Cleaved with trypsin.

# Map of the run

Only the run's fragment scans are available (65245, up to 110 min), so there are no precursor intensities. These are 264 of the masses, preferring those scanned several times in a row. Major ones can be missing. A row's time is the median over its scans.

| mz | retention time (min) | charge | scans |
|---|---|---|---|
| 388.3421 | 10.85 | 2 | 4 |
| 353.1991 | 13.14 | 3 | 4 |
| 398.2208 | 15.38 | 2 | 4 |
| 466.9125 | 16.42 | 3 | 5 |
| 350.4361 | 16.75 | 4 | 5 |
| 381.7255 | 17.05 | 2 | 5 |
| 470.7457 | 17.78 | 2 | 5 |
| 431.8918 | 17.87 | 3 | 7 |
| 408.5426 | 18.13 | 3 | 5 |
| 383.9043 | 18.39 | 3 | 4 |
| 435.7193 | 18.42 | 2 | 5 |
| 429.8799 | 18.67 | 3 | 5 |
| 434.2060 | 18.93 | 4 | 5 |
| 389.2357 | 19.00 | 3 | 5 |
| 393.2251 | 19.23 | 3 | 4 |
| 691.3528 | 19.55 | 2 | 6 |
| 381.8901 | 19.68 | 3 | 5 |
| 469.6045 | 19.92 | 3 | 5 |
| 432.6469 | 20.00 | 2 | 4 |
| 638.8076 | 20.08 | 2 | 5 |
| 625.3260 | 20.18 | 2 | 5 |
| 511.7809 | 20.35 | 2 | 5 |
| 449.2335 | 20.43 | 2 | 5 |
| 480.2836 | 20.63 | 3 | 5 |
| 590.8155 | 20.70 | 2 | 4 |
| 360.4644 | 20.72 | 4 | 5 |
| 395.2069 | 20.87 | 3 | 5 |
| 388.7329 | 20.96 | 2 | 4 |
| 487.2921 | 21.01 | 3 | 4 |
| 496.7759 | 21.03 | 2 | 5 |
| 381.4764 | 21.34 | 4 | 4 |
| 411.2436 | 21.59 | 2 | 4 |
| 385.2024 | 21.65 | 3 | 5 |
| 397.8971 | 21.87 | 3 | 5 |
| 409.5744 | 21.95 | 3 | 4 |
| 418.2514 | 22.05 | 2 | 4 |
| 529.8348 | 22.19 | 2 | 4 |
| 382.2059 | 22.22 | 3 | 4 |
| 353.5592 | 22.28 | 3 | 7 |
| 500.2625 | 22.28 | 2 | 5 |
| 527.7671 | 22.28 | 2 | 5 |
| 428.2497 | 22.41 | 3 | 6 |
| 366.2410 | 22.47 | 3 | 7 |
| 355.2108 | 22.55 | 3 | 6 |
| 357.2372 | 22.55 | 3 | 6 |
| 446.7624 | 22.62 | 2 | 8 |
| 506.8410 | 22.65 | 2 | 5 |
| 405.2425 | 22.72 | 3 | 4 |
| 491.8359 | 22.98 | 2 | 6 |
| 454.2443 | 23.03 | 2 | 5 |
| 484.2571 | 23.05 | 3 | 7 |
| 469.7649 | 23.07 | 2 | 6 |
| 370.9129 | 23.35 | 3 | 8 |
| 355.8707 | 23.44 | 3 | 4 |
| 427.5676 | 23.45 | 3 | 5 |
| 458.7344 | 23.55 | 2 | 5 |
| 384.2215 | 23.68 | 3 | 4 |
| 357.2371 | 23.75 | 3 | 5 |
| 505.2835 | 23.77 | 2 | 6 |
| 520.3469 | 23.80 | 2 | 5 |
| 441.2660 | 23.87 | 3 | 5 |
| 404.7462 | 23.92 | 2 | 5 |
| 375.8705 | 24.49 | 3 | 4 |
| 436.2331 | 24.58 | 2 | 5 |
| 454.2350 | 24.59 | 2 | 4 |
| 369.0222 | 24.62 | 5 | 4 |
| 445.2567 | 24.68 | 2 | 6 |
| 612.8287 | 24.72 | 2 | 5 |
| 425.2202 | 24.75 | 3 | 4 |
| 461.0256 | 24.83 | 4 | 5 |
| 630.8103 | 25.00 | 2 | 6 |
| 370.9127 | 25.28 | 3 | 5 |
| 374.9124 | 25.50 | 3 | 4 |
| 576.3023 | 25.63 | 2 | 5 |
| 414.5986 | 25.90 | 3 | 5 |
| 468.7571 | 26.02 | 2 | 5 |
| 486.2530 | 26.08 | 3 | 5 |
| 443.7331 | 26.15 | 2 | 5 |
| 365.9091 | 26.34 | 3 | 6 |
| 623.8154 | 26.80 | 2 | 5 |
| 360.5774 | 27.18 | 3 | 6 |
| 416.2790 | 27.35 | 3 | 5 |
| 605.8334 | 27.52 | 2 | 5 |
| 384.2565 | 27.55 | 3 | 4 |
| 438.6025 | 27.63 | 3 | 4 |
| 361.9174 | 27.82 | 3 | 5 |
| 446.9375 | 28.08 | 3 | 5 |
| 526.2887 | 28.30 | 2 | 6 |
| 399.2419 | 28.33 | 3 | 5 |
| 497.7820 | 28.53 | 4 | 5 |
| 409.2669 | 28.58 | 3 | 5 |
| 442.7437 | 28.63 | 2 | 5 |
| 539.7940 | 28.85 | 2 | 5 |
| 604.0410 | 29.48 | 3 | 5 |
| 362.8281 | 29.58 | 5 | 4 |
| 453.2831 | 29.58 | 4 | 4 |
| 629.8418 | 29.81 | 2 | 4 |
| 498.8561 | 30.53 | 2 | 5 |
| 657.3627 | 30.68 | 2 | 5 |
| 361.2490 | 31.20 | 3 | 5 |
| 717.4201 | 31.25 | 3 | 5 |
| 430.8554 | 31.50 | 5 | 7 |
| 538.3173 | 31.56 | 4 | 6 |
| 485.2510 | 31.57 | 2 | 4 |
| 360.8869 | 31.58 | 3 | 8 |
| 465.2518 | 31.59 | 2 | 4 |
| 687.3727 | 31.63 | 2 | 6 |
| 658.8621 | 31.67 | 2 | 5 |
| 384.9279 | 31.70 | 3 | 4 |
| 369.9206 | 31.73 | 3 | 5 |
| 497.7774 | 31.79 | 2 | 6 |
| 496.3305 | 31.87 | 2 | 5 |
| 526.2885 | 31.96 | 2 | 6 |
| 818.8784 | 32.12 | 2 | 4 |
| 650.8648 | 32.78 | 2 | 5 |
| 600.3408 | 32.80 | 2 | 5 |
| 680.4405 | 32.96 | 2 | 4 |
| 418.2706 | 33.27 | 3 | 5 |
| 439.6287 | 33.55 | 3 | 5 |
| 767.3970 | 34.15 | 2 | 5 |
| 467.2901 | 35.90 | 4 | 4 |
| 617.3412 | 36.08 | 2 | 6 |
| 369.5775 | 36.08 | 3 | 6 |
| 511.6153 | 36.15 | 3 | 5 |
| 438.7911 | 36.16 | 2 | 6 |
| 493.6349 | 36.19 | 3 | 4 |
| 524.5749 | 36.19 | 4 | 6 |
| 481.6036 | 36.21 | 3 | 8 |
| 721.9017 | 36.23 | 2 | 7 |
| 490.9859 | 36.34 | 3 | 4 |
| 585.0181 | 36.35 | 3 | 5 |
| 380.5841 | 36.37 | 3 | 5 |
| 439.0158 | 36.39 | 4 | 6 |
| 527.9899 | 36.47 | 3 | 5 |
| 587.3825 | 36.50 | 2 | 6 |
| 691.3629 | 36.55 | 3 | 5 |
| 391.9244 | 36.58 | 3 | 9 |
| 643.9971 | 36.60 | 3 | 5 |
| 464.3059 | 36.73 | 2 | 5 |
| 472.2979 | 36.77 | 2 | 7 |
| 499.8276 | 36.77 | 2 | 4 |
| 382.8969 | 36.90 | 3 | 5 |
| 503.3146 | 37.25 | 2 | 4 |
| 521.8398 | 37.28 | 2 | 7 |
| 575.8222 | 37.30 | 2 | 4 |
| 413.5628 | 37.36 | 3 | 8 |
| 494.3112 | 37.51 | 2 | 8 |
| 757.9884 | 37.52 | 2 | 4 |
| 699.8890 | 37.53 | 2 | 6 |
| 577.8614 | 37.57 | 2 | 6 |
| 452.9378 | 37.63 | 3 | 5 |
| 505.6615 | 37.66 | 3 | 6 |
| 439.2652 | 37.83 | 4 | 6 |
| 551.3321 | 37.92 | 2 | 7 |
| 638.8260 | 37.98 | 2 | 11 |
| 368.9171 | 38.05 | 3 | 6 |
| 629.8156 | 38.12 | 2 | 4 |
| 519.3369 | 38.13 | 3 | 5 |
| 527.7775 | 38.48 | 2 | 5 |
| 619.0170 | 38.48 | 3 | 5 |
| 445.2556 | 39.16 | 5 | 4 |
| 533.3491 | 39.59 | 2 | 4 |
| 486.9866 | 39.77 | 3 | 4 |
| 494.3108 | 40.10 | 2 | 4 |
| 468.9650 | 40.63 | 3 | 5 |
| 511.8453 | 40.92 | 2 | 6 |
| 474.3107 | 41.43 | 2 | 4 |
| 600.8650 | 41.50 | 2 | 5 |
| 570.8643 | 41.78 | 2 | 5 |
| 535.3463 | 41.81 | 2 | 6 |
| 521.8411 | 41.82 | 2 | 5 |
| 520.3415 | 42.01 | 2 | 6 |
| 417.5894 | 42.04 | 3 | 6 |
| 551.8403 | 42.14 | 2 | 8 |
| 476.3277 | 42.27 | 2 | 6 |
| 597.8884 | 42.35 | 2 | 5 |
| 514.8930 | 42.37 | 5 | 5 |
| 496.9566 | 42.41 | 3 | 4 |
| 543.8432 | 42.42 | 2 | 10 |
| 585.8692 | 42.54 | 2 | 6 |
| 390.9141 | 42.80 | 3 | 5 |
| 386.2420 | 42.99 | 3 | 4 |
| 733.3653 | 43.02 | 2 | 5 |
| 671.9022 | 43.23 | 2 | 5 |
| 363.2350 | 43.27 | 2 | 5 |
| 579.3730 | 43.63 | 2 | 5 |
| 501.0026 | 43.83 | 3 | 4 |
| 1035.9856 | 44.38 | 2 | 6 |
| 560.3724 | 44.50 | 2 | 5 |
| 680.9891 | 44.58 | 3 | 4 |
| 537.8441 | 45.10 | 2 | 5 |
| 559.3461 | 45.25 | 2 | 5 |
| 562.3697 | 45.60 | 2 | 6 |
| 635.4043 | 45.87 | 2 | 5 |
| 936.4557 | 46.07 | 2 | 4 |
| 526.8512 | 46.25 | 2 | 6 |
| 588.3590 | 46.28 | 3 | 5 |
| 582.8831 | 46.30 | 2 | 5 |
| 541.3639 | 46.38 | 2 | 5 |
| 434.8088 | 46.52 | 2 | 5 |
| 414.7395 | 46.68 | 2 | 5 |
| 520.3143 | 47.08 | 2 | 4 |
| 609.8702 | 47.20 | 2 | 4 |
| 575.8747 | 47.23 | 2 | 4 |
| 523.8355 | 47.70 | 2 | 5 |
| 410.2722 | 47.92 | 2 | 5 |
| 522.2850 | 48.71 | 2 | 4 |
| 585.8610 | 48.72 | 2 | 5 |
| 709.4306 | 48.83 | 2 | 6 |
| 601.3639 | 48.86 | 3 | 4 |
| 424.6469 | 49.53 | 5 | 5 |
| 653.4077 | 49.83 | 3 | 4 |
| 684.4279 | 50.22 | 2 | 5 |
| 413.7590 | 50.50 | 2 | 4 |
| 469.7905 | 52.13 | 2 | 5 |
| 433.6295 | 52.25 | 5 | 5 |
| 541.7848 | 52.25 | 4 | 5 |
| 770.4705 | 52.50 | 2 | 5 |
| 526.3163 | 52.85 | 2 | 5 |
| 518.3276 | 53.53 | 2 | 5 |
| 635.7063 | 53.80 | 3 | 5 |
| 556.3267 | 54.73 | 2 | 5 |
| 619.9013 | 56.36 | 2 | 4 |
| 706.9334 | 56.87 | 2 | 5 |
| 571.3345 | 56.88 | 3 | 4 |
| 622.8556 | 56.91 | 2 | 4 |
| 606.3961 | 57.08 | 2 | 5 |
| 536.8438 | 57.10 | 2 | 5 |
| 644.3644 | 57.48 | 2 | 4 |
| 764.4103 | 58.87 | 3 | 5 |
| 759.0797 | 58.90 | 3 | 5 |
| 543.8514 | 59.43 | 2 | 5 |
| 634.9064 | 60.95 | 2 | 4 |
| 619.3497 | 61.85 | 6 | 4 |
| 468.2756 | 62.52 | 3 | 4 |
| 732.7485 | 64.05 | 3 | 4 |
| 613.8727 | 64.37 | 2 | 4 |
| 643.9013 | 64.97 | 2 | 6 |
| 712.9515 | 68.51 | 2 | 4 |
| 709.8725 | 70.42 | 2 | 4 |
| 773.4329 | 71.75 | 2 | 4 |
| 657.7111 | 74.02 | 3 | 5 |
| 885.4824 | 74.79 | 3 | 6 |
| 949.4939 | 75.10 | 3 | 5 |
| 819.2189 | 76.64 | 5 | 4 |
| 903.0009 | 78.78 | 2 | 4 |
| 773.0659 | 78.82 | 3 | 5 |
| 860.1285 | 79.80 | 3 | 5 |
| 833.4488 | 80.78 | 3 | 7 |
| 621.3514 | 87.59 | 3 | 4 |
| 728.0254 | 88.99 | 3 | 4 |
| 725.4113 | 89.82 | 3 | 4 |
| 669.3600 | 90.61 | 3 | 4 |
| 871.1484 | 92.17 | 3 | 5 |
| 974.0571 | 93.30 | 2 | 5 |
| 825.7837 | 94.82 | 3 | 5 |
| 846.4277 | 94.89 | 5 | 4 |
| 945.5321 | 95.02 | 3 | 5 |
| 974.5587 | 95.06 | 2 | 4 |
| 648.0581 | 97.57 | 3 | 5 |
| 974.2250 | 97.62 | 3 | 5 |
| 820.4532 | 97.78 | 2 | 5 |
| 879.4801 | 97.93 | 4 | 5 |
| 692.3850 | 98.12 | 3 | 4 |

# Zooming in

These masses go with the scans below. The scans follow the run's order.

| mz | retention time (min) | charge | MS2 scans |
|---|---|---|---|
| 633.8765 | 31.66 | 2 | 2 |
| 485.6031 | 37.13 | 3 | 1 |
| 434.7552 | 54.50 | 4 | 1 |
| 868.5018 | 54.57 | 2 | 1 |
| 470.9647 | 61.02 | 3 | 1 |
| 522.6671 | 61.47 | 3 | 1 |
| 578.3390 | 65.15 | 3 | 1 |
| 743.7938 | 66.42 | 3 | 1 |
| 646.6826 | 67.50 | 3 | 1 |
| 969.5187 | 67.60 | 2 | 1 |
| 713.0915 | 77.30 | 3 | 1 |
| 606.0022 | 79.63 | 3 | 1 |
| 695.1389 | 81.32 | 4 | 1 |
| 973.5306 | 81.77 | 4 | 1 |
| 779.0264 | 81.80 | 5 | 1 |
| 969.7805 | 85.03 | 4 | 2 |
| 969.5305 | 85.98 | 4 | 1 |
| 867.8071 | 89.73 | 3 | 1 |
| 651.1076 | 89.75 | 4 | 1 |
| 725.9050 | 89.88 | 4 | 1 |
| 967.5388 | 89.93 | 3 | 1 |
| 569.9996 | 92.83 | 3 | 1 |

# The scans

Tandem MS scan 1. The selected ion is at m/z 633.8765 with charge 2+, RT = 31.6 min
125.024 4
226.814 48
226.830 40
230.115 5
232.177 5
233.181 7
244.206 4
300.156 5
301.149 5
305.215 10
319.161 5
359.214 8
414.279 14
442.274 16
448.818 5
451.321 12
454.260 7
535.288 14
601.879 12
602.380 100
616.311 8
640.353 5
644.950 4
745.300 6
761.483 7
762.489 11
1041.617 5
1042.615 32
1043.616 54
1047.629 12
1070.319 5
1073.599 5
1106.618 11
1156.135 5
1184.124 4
Explained peaks: none made
Proposed peptide: no reliable match

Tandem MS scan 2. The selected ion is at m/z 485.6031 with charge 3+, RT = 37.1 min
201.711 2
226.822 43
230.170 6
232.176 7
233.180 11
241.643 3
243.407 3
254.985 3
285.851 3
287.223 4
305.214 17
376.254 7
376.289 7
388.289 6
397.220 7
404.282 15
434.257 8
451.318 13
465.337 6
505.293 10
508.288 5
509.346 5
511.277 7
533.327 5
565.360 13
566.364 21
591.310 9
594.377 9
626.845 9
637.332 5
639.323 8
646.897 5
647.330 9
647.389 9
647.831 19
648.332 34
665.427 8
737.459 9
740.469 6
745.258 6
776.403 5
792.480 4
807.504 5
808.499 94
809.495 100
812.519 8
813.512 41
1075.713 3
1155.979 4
Explained peaks:
508.288,y4
637.332,y5
397.220,y6^2
511.277,y8^2
434.257,b1
533.327,b2
591.310,b7^2
776.403,y6-NH3
305.214,cleaved tag
Proposed peptide: [TMTpro]-EVEREYAVR 90%

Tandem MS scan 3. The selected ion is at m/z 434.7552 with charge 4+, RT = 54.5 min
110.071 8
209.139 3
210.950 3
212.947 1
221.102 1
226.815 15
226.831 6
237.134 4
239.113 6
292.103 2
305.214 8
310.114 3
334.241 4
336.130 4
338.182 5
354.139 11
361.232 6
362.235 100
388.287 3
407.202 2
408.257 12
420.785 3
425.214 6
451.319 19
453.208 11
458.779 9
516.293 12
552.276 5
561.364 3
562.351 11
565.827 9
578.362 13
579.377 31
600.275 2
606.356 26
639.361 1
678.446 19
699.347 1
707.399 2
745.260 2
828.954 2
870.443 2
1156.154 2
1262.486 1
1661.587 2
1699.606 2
Explained peaks:
451.319,y1
579.377,y2
678.446,y3
408.257,y4^2
458.779,y5^2
516.293,y6^2
565.827,y7^2
639.361,y8^2
362.235,b1
606.356,b3
561.364,y2-H2O
562.351,y2-NH3
334.241,a1
578.362,a3
209.139,internal HV-CO
221.102,internal TH-H2O
237.134,internal HV
239.113,internal TH
336.130,internal DTH-H2O
338.182,internal THV
354.139,internal DTH
453.208,internal VDTH
110.071,H immonium
305.214,cleaved tag
Proposed peptide: [TMTpro]-GPFVDTHVQK[TMTpro] 99%

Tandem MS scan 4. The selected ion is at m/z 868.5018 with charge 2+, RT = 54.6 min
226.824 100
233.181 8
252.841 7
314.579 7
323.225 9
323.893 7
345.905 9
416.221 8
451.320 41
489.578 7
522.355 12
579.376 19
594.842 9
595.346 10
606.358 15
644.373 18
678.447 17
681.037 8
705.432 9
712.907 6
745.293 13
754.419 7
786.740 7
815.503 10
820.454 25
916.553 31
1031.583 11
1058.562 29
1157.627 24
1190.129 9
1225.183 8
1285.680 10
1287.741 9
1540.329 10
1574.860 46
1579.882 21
Same neutral mass as scan 3, at another charge and at about the same time. Shared peaks include that scan's b3, y1, y2 and y3.
Explained peaks:
451.320,y1
579.376,y2
678.447,y3
815.503,y4
916.553,y5
1031.583,y6
606.358,b3
705.432,b4
820.454,b5
1058.562,b7
1157.627,b8
1285.680,b9
Proposed peptide: [TMTpro]-GPFVDTHVQK[TMTpro] 99%

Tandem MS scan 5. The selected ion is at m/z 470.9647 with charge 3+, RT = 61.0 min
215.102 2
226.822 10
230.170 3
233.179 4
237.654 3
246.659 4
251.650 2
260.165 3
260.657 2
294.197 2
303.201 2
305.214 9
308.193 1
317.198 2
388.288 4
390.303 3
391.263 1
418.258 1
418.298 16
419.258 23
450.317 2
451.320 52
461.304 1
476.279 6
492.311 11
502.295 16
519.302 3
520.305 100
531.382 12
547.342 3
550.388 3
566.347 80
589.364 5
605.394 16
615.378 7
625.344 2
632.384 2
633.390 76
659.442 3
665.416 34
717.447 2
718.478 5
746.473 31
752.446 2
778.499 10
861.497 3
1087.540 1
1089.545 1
Explained peaks:
451.320,y1
566.347,y2
665.416,y3
778.499,y4
419.258,b1
520.305,b2
633.390,b3
746.473,b4
502.295,b2-H2O
615.378,b3-H2O
391.263,a1
492.311,a2
605.394,a3
718.478,a4
215.102,internal VD
305.214,cleaved tag
Proposed peptide: [TMTpro]-NTLLVDK[TMTpro] 99%

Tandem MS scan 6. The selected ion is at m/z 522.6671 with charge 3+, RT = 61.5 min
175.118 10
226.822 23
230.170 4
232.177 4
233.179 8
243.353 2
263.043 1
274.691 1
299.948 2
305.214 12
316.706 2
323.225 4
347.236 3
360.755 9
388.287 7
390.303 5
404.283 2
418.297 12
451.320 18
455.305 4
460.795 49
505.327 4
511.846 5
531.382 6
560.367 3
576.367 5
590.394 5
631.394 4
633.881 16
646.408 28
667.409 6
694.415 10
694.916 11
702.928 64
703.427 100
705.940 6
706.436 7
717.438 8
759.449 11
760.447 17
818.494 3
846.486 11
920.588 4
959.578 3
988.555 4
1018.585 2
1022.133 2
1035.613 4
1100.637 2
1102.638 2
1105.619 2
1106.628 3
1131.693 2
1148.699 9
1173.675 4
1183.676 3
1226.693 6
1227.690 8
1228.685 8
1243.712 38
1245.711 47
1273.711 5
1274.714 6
Explained peaks:
175.118,y1
360.755,y3^2
920.588,y5
460.795,y5^2
1035.613,y6
1148.699,y7
418.297,b1
531.382,b2
646.408,b3
717.438,b4
846.486,b5
959.578,b6
590.394,y2-NH3
1018.585,y6-NH3
390.303,a1
818.494,a5
305.214,cleaved tag
Proposed peptide: [TMTpro]-ILDAEIK[TMTpro]R 75% / [TMTpro]-ILDAELK[TMTpro]R 20%
The sequence fits with Ile and with Leu.

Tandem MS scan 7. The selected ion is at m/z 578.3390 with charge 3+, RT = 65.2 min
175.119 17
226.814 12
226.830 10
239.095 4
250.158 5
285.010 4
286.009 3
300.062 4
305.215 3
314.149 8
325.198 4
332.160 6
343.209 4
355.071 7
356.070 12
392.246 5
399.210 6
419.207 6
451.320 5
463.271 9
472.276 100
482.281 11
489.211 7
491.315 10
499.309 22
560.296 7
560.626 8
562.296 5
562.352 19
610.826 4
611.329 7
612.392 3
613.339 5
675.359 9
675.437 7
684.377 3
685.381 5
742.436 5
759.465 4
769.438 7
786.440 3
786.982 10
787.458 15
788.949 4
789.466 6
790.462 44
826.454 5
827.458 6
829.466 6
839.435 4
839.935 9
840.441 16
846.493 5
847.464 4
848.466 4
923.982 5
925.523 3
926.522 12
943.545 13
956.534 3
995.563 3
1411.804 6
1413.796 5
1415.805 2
Explained peaks:
175.119,y1
499.309,y4
250.158,y4^2
612.392,y5
759.465,y6
846.493,y7
943.545,y8
472.276,y8^2
392.246,b1
491.315,b2
562.352,b3
675.437,b4
790.462,b5
482.281,y4-NH3
742.436,y6-NH3
829.466,y7-NH3
926.522,y8-NH3
463.271,y8-H2O^2
613.339,y11-NH3^2
956.534,b7-H2O
314.149,internal PSF-H2O
325.198,internal PAR
332.160,internal PSF
305.215,cleaved tag
Proposed peptide: [TMTpro]-SVALDPSFIPARR 99%
Likely co-fragmented peptide: [TMTpro]-YELHHHVQITDPAIVAAATLSHR (5+), giving y3 399.210, y6 684.377, y8 826.454, b4 847.464, y9 925.523

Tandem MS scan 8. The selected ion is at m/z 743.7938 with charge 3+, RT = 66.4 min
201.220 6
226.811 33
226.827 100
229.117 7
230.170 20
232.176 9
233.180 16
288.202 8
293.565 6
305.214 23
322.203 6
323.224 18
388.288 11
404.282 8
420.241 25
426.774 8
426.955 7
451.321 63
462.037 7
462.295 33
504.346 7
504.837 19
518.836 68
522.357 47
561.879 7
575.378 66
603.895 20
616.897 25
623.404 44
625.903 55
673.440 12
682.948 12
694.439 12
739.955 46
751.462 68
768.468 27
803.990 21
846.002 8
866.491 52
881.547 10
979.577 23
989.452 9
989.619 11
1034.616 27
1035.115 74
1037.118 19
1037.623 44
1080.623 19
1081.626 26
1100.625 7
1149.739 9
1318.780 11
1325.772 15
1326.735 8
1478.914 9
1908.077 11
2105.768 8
Explained peaks:
451.321,y1
522.357,y2
623.404,y3
694.439,y4
751.462,y5
866.491,y6
979.577,y7
1080.623,y8
420.241,b1
426.774,b2^2
462.295,b3^2
518.836,b4^2
1149.739,b5
575.378,b5^2
625.903,b6^2
1478.914,b8
739.955,b8^2
768.468,b9^2
803.990,b10^2
504.346,y2-H2O
616.897,b6-H2O^2
673.440,b7-H2O^2
846.002,b11-NH3^2
229.117,internal ID
305.214,cleaved tag
1081.626,y8+i
Proposed peptide: [TMTpro]-DK[TMTpro]ALITIDGATAK[TMTpro] 99%

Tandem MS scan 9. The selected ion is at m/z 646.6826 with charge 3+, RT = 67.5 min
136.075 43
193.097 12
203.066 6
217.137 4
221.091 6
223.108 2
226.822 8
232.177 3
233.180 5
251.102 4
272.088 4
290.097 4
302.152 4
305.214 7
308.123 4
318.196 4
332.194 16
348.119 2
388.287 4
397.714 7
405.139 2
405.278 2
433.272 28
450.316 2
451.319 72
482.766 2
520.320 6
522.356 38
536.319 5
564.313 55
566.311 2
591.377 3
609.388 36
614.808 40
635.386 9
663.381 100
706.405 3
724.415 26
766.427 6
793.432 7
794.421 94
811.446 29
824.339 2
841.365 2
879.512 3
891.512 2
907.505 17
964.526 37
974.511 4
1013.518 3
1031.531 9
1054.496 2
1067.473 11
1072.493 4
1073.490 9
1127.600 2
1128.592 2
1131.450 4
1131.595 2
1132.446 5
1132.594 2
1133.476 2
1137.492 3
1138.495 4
Explained peaks:
451.319,y1
522.356,y2
609.388,y3
724.415,y4
811.446,y5
974.511,y6
1031.531,y7
433.272,b1
564.313,b2
663.381,b3
794.421,b4
907.505,b5
964.526,b6
591.377,y3-H2O
706.405,y4-H2O
793.432,y5-H2O
397.714,y5-NH3^2
1013.518,y7-H2O
405.278,a1
536.319,a2
635.386,a3
766.427,a4
879.512,a5
193.097,internal GY-CO
203.066,internal SD
221.091,internal GY
223.108,internal YS-CO
251.102,internal YS
272.088,internal SDS-H2O
290.097,internal SDS
302.152,internal MIG
308.123,internal GYS
136.075,Y immonium
305.214,cleaved tag
Proposed peptide: [TMTpro]-QMVMIGYSDSAK[TMTpro] 99%

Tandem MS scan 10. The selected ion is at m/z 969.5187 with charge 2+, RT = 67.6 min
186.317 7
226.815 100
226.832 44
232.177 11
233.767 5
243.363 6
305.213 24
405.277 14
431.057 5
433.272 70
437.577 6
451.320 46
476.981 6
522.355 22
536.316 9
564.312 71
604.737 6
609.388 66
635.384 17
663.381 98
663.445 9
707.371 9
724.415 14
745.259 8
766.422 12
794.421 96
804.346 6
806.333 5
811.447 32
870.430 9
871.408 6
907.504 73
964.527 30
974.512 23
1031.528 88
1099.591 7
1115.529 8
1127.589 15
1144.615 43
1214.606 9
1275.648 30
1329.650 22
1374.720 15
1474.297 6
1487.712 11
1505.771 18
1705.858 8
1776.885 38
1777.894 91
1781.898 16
Same neutral mass as scan 9, at another charge and at about the same time. Recurring here: scan 9's b6, y1, y2, y3, y4, y5, y6 and y7.
Explained peaks:
451.320,y1
522.355,y2
609.388,y3
724.415,y4
811.447,y5
974.512,y6
1031.528,y7
1144.615,y8
1275.648,y9
1374.720,y10
1505.771,y11
433.272,b1
564.312,b2
663.381,b3
794.421,b4
907.504,b5
964.527,b6
1127.589,b7
1329.650,b9
1487.712,b11
405.277,a1
536.316,a2
635.384,a3
766.422,a4
1099.591,a7
305.213,cleaved tag
Proposed peptide: [TMTpro]-QMVMIGYSDSAK[TMTpro] 99%

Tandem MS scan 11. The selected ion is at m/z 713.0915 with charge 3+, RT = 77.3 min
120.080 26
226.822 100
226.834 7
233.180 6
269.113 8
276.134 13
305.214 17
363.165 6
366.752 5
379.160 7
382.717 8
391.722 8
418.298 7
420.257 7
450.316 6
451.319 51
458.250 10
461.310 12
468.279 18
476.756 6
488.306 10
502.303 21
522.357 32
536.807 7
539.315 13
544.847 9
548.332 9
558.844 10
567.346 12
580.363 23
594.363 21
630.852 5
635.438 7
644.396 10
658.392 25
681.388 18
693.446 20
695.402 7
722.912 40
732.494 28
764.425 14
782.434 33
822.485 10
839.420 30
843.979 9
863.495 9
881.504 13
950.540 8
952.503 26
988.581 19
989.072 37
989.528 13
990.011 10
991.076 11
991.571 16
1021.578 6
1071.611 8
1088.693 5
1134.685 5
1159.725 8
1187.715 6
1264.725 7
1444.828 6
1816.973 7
Explained peaks:
451.319,y1
580.363,y2
693.446,y3
822.485,y4
950.540,y5
1021.578,y6
461.310,b1
502.303,b6^2
558.844,b7^2
1187.715,b8
594.363,b8^2
658.392,b9^2
1444.828,b10
722.912,b10^2
843.979,b12^2
420.257,b5-NH3^2
1159.725,a8
120.080,F immonium
305.214,cleaved tag
Proposed peptide: [TMTpro]-RPQLGFIAQELEK[TMTpro] 99%

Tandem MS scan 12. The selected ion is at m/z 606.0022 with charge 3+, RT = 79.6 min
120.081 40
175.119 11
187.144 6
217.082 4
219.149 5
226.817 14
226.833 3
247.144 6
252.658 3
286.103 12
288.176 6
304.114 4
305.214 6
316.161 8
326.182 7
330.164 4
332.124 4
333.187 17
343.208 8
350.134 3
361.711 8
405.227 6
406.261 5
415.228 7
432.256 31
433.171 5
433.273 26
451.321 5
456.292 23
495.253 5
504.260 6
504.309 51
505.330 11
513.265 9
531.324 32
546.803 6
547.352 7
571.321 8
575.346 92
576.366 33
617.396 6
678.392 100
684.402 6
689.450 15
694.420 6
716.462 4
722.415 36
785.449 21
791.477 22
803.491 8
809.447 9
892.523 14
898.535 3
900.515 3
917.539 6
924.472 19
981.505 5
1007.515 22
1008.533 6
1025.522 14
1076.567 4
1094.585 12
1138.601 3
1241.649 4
Explained peaks:
175.119,y1
333.187,y3
432.256,y4
531.324,y5
678.392,y6
791.477,y7
892.523,y8
1094.585,y10
1241.649,y11
433.273,b1
504.309,b2
575.346,b3
722.415,b4
809.447,b5
924.472,b6
1025.522,b7
1138.601,b8
316.161,y3-NH3
415.228,y4-NH3
1076.567,y10-H2O
1007.515,b7-H2O
547.352,a3
694.420,a4
217.082,internal DT
219.149,internal FV-CO
247.144,internal FV
286.103,internal SDT-H2O
304.114,internal SDT
330.164,internal DTI
332.124,internal FSD-H2O
350.134,internal FSD
120.081,F immonium
305.214,cleaved tag
Proposed peptide: [TMTpro]-QAAFSDTIFVVGTR 99%
Likely co-fragmented peptide: [TMTpro]-TVALNNITLDIPAR (3+), giving y3 343.208, y4 456.292, b2 505.330, y5 571.321, b3 576.366, y6 684.402, b4 689.450, y7 785.449, b5 803.491, y8 898.535, b6 917.539

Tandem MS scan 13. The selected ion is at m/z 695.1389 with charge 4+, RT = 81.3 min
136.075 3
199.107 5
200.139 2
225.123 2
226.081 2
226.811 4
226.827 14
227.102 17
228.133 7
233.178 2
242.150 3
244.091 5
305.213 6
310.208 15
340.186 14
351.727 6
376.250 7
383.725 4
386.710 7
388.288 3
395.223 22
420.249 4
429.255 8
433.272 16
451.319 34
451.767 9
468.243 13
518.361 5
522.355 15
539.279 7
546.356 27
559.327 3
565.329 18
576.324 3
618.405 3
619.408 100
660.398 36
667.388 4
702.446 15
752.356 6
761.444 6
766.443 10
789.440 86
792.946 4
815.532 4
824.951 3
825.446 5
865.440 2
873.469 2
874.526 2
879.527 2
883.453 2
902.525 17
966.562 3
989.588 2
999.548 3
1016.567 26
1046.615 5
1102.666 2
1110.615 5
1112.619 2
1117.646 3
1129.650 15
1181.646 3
Explained peaks:
451.319,y1
522.355,y2
619.408,y3
310.208,y3^2
766.443,y4
383.725,y4^2
879.527,y5
966.562,y6
1110.615,y8
1181.646,y9
824.951,y13^2
376.250,b1
433.272,b2
546.356,b3
660.398,b4
789.440,b5
902.525,b6
1016.567,b7
1129.650,b8
702.446,y4-CH4SO
351.727,y4-CH4SO^2
815.532,y5-CH4SO
989.588,y7-CH4SO
1046.615,y8-CH4SO
1117.646,y9-CH4SO
792.946,y13-CH4SO^2
999.548,b7-NH3
1112.619,b8-NH3
518.361,a3
761.444,a5
874.526,a6
199.107,internal PE-CO
200.139,internal LN-CO
226.081,internal NE-H2O
227.102,internal PE
228.133,internal LN
242.150,internal LQ
244.091,internal NE
340.186,internal LPE
468.243,internal PELQ
539.279,internal PELQA
305.213,cleaved tag
825.446,y13^2+i
Proposed peptide: [TMTpro]-AGLNEINLPELQAGSSIM[Oxidation]PAK[TMTpro] 99%

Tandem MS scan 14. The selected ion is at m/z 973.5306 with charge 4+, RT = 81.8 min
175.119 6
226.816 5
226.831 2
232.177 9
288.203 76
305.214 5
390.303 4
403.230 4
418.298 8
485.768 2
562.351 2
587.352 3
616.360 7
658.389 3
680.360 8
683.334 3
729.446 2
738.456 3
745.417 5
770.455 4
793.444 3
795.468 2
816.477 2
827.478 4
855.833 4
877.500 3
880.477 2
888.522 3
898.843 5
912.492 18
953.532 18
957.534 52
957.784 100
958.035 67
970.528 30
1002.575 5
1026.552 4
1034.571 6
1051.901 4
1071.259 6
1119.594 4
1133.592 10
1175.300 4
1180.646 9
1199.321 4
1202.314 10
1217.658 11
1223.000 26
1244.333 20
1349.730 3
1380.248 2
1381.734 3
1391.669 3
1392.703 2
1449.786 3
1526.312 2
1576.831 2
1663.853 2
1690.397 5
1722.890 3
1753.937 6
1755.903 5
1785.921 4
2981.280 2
Explained peaks:
175.119,y1
288.203,y2
403.230,y3
587.352,y5
658.389,y6
745.417,y7
970.528,y9
485.768,y9^2
1133.592,y10
1391.669,y12
912.492,y13^2
1026.552,y15^2
1119.594,y16^2
1449.786,y19^2
1071.259,y22^3
418.298,b1
680.360,b3
793.444,b4
880.477,b5
770.455,b8^2
827.478,b9^2
1034.571,b12^2
616.360,b3-CH4SO
729.446,b4-CH4SO
816.477,b5-CH4SO
390.303,a1
957.534,precursor-CH4SO^4
305.214,cleaved tag
957.784,precursor-CH4SO^4+i
958.035,precursor-CH4SO^4+2i
Proposed peptide: [TMTpro]-LM[Oxidation]DLSINK[TMTpro]NWIDK[TMTpro]EEYPQSAAIDLR 99%

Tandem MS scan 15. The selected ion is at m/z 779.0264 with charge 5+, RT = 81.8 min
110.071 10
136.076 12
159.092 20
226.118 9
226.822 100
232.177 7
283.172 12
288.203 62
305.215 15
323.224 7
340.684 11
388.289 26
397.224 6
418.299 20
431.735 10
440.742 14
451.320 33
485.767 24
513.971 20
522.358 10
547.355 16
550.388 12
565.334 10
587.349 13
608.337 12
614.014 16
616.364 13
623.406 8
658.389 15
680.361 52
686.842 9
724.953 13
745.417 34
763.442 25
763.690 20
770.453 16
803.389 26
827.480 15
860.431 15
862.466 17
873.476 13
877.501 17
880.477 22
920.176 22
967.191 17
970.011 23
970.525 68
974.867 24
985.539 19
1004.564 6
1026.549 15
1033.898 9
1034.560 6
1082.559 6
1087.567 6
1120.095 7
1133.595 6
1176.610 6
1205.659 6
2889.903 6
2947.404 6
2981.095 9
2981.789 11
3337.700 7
Same neutral mass as scan 14, at another charge and at about the same time. Shared peaks include scan 14's y2, y5, y6, y7, y9, y9^2, y10 and y15^2.
Explained peaks:
288.203,y2
587.349,y5
658.389,y6
745.417,y7
873.476,y8
970.525,y9
485.767,y9^2
1133.595,y10
970.011,y14^2
1026.549,y15^2
1176.610,y17^2
1004.564,y20^3
418.299,b1
565.334,b2
680.361,b3
880.477,b5
770.453,b8^2
827.480,b9^2
1034.560,b12^2
920.176,b15^3
616.364,b3-CH4SO
862.466,b5-H2O
226.118,internal PQ
547.355,internal NK[TMTpro]
136.076,Y immonium
159.092,W immonium
305.215,cleaved tag
Proposed peptide: [TMTpro]-LM[Oxidation]DLSINK[TMTpro]NWIDK[TMTpro]EEYPQSAAIDLR 99%

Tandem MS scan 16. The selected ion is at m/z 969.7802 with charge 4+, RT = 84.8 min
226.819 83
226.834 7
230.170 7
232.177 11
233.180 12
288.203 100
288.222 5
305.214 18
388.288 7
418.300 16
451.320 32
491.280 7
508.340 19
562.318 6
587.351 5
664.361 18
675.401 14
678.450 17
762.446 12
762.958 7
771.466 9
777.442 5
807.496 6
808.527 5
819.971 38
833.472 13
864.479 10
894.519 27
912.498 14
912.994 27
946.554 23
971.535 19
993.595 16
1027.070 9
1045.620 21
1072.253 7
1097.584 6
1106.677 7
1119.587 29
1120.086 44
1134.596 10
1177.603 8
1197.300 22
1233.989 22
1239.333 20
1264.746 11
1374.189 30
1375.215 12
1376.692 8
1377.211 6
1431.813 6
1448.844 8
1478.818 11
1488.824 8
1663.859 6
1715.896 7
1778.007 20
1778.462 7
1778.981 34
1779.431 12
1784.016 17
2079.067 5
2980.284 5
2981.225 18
Compared with scan 14, this peptide measures about 15.00 Da lighter. The peaks in common include that scan's b1, y2, y5, y13^2 and y16^2. Moved by the same mass, divided by the ion's charge: that scan's b9^2 to 819.971, b12^2 to 1027.070.
Explained peaks:
288.203,y2
587.351,y5
912.498,y13^2
1119.587,y16^2
418.300,b1
664.361,b3
777.442,b4
864.479,b5
762.446,b8^2
819.971,b9^2
912.994,b10^2
1027.070,b12^2
305.214,cleaved tag
1120.086,y16^2+i
Proposed peptide: [TMTpro]-LMDLSINK[TMTpro]N[Deamidated]WIDK[TMTpro]EEYPQSAAIDLR 65% / [TMTpro]-LMDLSIN[Deamidated]K[TMTpro]NWIDK[TMTpro]EEYPQSAAIDLR 25%
Localization is not certain.

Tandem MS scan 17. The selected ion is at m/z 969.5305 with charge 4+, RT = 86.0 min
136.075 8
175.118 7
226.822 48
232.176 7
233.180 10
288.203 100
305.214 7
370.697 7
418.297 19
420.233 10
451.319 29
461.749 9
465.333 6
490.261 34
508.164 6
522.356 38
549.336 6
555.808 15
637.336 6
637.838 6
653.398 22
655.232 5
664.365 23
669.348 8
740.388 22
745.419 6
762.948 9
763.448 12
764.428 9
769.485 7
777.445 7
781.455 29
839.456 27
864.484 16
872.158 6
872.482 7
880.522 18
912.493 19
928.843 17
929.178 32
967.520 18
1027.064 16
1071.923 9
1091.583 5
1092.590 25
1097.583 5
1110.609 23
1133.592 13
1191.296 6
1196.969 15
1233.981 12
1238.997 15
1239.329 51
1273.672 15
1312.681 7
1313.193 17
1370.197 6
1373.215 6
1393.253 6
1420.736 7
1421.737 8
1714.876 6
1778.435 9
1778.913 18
Against scan 14, this peptide measures about 16.00 Da lighter. Recurring here: that scan's b1, y1, y2, y7, y10 and y13^2. Moved by the same mass: that scan's b3 to 664.365, b4 to 777.445, b5 to 864.484.
Explained peaks:
175.118,y1
288.203,y2
745.419,y7
1133.592,y10
912.493,y13^2
928.843,y18^3
418.297,b1
549.336,b2
664.365,b3
777.445,b4
864.484,b5
136.075,Y immonium
305.214,cleaved tag
929.178,y18^3+i
Proposed peptide: [TMTpro]-LMDLSINK[TMTpro]NWIDK[TMTpro]EEYPQSAAIDLR 90%
Likely co-fragmented peptide: [TMTpro]-SNYAVTGLYFYDNDVVQMAK[TMTpro] (3+), giving y1 451.319, y2 522.356, y3 653.398, b3 669.348, b4 740.388, y4 781.455, b5 839.456, y5 880.522, b8 1110.609, b9 1273.672, b10 1420.736

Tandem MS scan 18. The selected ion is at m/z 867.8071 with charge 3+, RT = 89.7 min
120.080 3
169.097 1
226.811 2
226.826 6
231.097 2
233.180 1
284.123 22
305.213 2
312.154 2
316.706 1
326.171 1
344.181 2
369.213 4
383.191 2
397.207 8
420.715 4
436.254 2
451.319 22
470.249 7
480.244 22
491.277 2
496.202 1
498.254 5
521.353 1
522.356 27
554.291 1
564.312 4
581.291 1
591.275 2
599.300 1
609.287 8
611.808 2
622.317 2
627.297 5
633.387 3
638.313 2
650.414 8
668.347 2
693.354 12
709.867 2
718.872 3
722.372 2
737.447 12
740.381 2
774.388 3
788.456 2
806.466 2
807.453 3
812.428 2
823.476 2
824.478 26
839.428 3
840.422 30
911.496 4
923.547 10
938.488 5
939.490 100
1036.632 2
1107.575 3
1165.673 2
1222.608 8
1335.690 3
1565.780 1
Explained peaks:
451.319,y1
522.356,y2
650.414,y3
737.447,y4
824.478,y5
923.547,y6
1036.632,y7
1165.673,y8
436.254,b1
564.312,b3
693.354,b4
840.422,b5
939.490,b6
1107.575,b8
1222.608,b9
1335.690,b10
1565.780,b12
633.387,y3-NH3
806.466,y5-H2O
807.453,y5-NH3
812.428,a5
911.496,a6
169.097,internal PA
231.097,internal TE
284.123,internal PAD
326.171,internal LTE-H2O
344.181,internal LTE
383.191,internal VPAD
397.207,internal PADL
498.254,internal PADLT
627.297,internal PADLTE
120.080,F immonium
305.213,cleaved tag
Proposed peptide: [TMTpro]-MGAEFVPADLTELVSSQAK[TMTpro] 99%

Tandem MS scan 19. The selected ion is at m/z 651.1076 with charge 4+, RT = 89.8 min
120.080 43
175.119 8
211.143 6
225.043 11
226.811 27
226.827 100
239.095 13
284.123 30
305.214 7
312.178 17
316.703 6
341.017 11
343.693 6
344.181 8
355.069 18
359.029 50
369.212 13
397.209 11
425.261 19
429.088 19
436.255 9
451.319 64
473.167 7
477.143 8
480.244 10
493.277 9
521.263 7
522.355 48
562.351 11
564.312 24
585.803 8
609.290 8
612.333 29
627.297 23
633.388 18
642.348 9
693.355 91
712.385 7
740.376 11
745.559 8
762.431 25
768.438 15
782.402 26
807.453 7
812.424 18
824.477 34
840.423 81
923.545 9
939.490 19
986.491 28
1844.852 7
Same neutral mass as scan 18, at another charge and at about the same time. Recurring here: scan 18's b3, b4, b5, b6, y1, y2, y5 and y6.
Explained peaks:
451.319,y1
522.355,y2
824.477,y5
923.545,y6
436.255,b1
493.277,b2
564.312,b3
693.355,b4
840.423,b5
939.490,b6
633.388,y3-NH3
807.453,y5-NH3
812.424,a5
284.123,internal PAD
344.181,internal LTE
397.209,internal PADL
627.297,internal PADLTE
120.080,F immonium
305.214,cleaved tag
Proposed peptide: [TMTpro]-MGAEFVPADLTELVSSQAK[TMTpro] 99%

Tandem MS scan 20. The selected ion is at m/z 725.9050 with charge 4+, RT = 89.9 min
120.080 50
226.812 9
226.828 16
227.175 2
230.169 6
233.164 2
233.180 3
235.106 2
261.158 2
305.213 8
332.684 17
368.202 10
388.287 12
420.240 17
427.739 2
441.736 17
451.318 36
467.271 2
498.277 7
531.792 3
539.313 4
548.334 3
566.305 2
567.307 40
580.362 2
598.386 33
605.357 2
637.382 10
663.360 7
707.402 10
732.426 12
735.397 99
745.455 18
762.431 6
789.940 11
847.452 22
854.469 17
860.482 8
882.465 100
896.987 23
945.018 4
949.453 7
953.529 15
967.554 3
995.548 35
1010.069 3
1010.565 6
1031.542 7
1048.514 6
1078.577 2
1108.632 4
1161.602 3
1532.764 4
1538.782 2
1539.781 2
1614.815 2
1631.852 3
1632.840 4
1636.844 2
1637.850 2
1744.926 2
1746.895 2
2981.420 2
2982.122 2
Explained peaks:
451.318,y1
598.386,y2
745.455,y3
860.482,y4
1031.542,y6
732.426,y7^2
789.940,y8^2
847.452,y9^2
896.987,y10^2
953.529,y11^2
1010.069,y12^2
420.240,b1
567.307,b2
735.397,b4
882.465,b5
995.548,b6
1108.632,b7
1078.577,b14^2
945.018,y11-NH3^2
539.313,a2
707.402,a4
854.469,a5
967.554,a6
227.175,internal II
233.164,internal FI-CO
261.158,internal FI
548.334,internal DK[TMTpro]
605.357,internal DK[TMTpro]G
663.360,internal DDK[TMTpro]
762.431,internal VDDK[TMTpro]
120.080,F immonium
305.213,cleaved tag
1010.565,y12^2+i
Proposed peptide: [TMTpro]-DFPAFIIVDDK[TMTpro]GNDFFK[TMTpro] 99%

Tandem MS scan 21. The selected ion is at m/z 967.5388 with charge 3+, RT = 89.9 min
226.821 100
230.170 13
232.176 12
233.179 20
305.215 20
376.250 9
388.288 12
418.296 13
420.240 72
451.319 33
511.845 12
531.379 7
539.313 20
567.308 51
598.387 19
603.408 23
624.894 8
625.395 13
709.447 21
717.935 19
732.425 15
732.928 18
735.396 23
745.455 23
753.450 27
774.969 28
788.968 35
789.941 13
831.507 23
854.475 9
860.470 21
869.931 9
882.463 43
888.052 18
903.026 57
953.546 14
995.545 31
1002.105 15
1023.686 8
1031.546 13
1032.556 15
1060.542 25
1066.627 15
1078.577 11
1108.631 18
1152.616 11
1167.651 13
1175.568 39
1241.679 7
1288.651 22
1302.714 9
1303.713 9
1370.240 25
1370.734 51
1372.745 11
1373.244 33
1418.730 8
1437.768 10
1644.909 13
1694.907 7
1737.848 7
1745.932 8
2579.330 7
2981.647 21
The same neutral mass as scan 20, at another charge and at about the same time. The peaks in common include scan 20's b7, b14^2, y1, y2, y3, y6, y7^2 and y8^2.
Explained peaks:
451.319,y1
598.387,y2
745.455,y3
1031.546,y6
732.425,y7^2
789.941,y8^2
1167.651,y15^2
420.240,b1
567.308,b2
735.396,b4
882.463,b5
995.545,b6
1108.631,b7
1078.577,b14^2
539.313,a2
854.475,a5
305.215,cleaved tag
732.928,y7^2+i
1032.556,y6+i
Proposed peptide: [TMTpro]-DFPAFIIVDDK[TMTpro]GNDFFK[TMTpro] 99%
Likely co-fragmented peptide: [TMTpro]-LLLEK[TMTpro]PDMLLLDEPTNHLDAESVAWLER (4+), giving b2 531.379, y9 1060.542, y10 1175.568, y11 1288.651, y15 1737.848

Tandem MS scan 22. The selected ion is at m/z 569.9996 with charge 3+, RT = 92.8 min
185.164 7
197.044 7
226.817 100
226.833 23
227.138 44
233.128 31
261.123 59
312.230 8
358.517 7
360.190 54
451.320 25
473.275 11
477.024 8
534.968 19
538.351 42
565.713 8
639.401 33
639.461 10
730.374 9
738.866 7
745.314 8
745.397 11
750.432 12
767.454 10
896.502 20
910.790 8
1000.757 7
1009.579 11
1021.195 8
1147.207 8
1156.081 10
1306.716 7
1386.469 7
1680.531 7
Explained peaks:
451.320,y1
538.351,y2
639.401,y3
767.454,y4
896.502,y5
1009.579,y6
227.138,b2
750.432,y4-NH3
312.230,a3
360.190,internal PYV
473.275,internal IPYV
730.374,internal PYVIEQ
Proposed peptide: [Acetyl]-ALIPYVIEQTSK[TMTpro] 99%

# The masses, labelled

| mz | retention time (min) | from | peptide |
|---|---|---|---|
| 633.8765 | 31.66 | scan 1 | unlabelled |
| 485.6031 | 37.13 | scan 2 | [TMTpro]-EVEREYAVR |
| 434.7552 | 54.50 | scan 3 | [TMTpro]-GPFVDTHVQK[TMTpro] |
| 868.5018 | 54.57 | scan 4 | [TMTpro]-GPFVDTHVQK[TMTpro] |
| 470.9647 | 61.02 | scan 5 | [TMTpro]-NTLLVDK[TMTpro] |
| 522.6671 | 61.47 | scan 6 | [TMTpro]-ILDAEIK[TMTpro]R (I or L uncertain) |
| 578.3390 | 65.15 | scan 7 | [TMTpro]-SVALDPSFIPARR |
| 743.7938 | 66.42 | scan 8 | [TMTpro]-DK[TMTpro]ALITIDGATAK[TMTpro] |
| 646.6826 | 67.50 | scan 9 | [TMTpro]-QMVMIGYSDSAK[TMTpro] |
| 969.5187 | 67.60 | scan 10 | [TMTpro]-QMVMIGYSDSAK[TMTpro] |
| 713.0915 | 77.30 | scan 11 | [TMTpro]-RPQLGFIAQELEK[TMTpro] |
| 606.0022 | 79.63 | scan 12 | [TMTpro]-QAAFSDTIFVVGTR |
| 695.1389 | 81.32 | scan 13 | [TMTpro]-AGLNEINLPELQAGSSIM[Oxidation]PAK[TMTpro] |
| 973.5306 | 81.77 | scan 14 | [TMTpro]-LM[Oxidation]DLSINK[TMTpro]NWIDK[TMTpro]EEYPQSAAIDLR |
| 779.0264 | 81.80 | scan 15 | [TMTpro]-LM[Oxidation]DLSINK[TMTpro]NWIDK[TMTpro]EEYPQSAAIDLR |
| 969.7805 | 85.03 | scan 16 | [TMTpro]-LMDLSINK[TMTpro]N[Deamidated]WIDK[TMTpro]EEYPQSAAIDLR (site uncertain) |
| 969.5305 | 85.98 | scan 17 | [TMTpro]-LMDLSINK[TMTpro]NWIDK[TMTpro]EEYPQSAAIDLR |
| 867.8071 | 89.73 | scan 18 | [TMTpro]-MGAEFVPADLTELVSSQAK[TMTpro] |
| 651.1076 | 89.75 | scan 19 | [TMTpro]-MGAEFVPADLTELVSSQAK[TMTpro] |
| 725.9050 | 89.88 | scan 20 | [TMTpro]-DFPAFIIVDDK[TMTpro]GNDFFK[TMTpro] |
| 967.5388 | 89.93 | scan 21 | [TMTpro]-DFPAFIIVDDK[TMTpro]GNDFFK[TMTpro] |
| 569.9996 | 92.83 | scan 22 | [Acetyl]-ALIPYVIEQTSK[TMTpro] |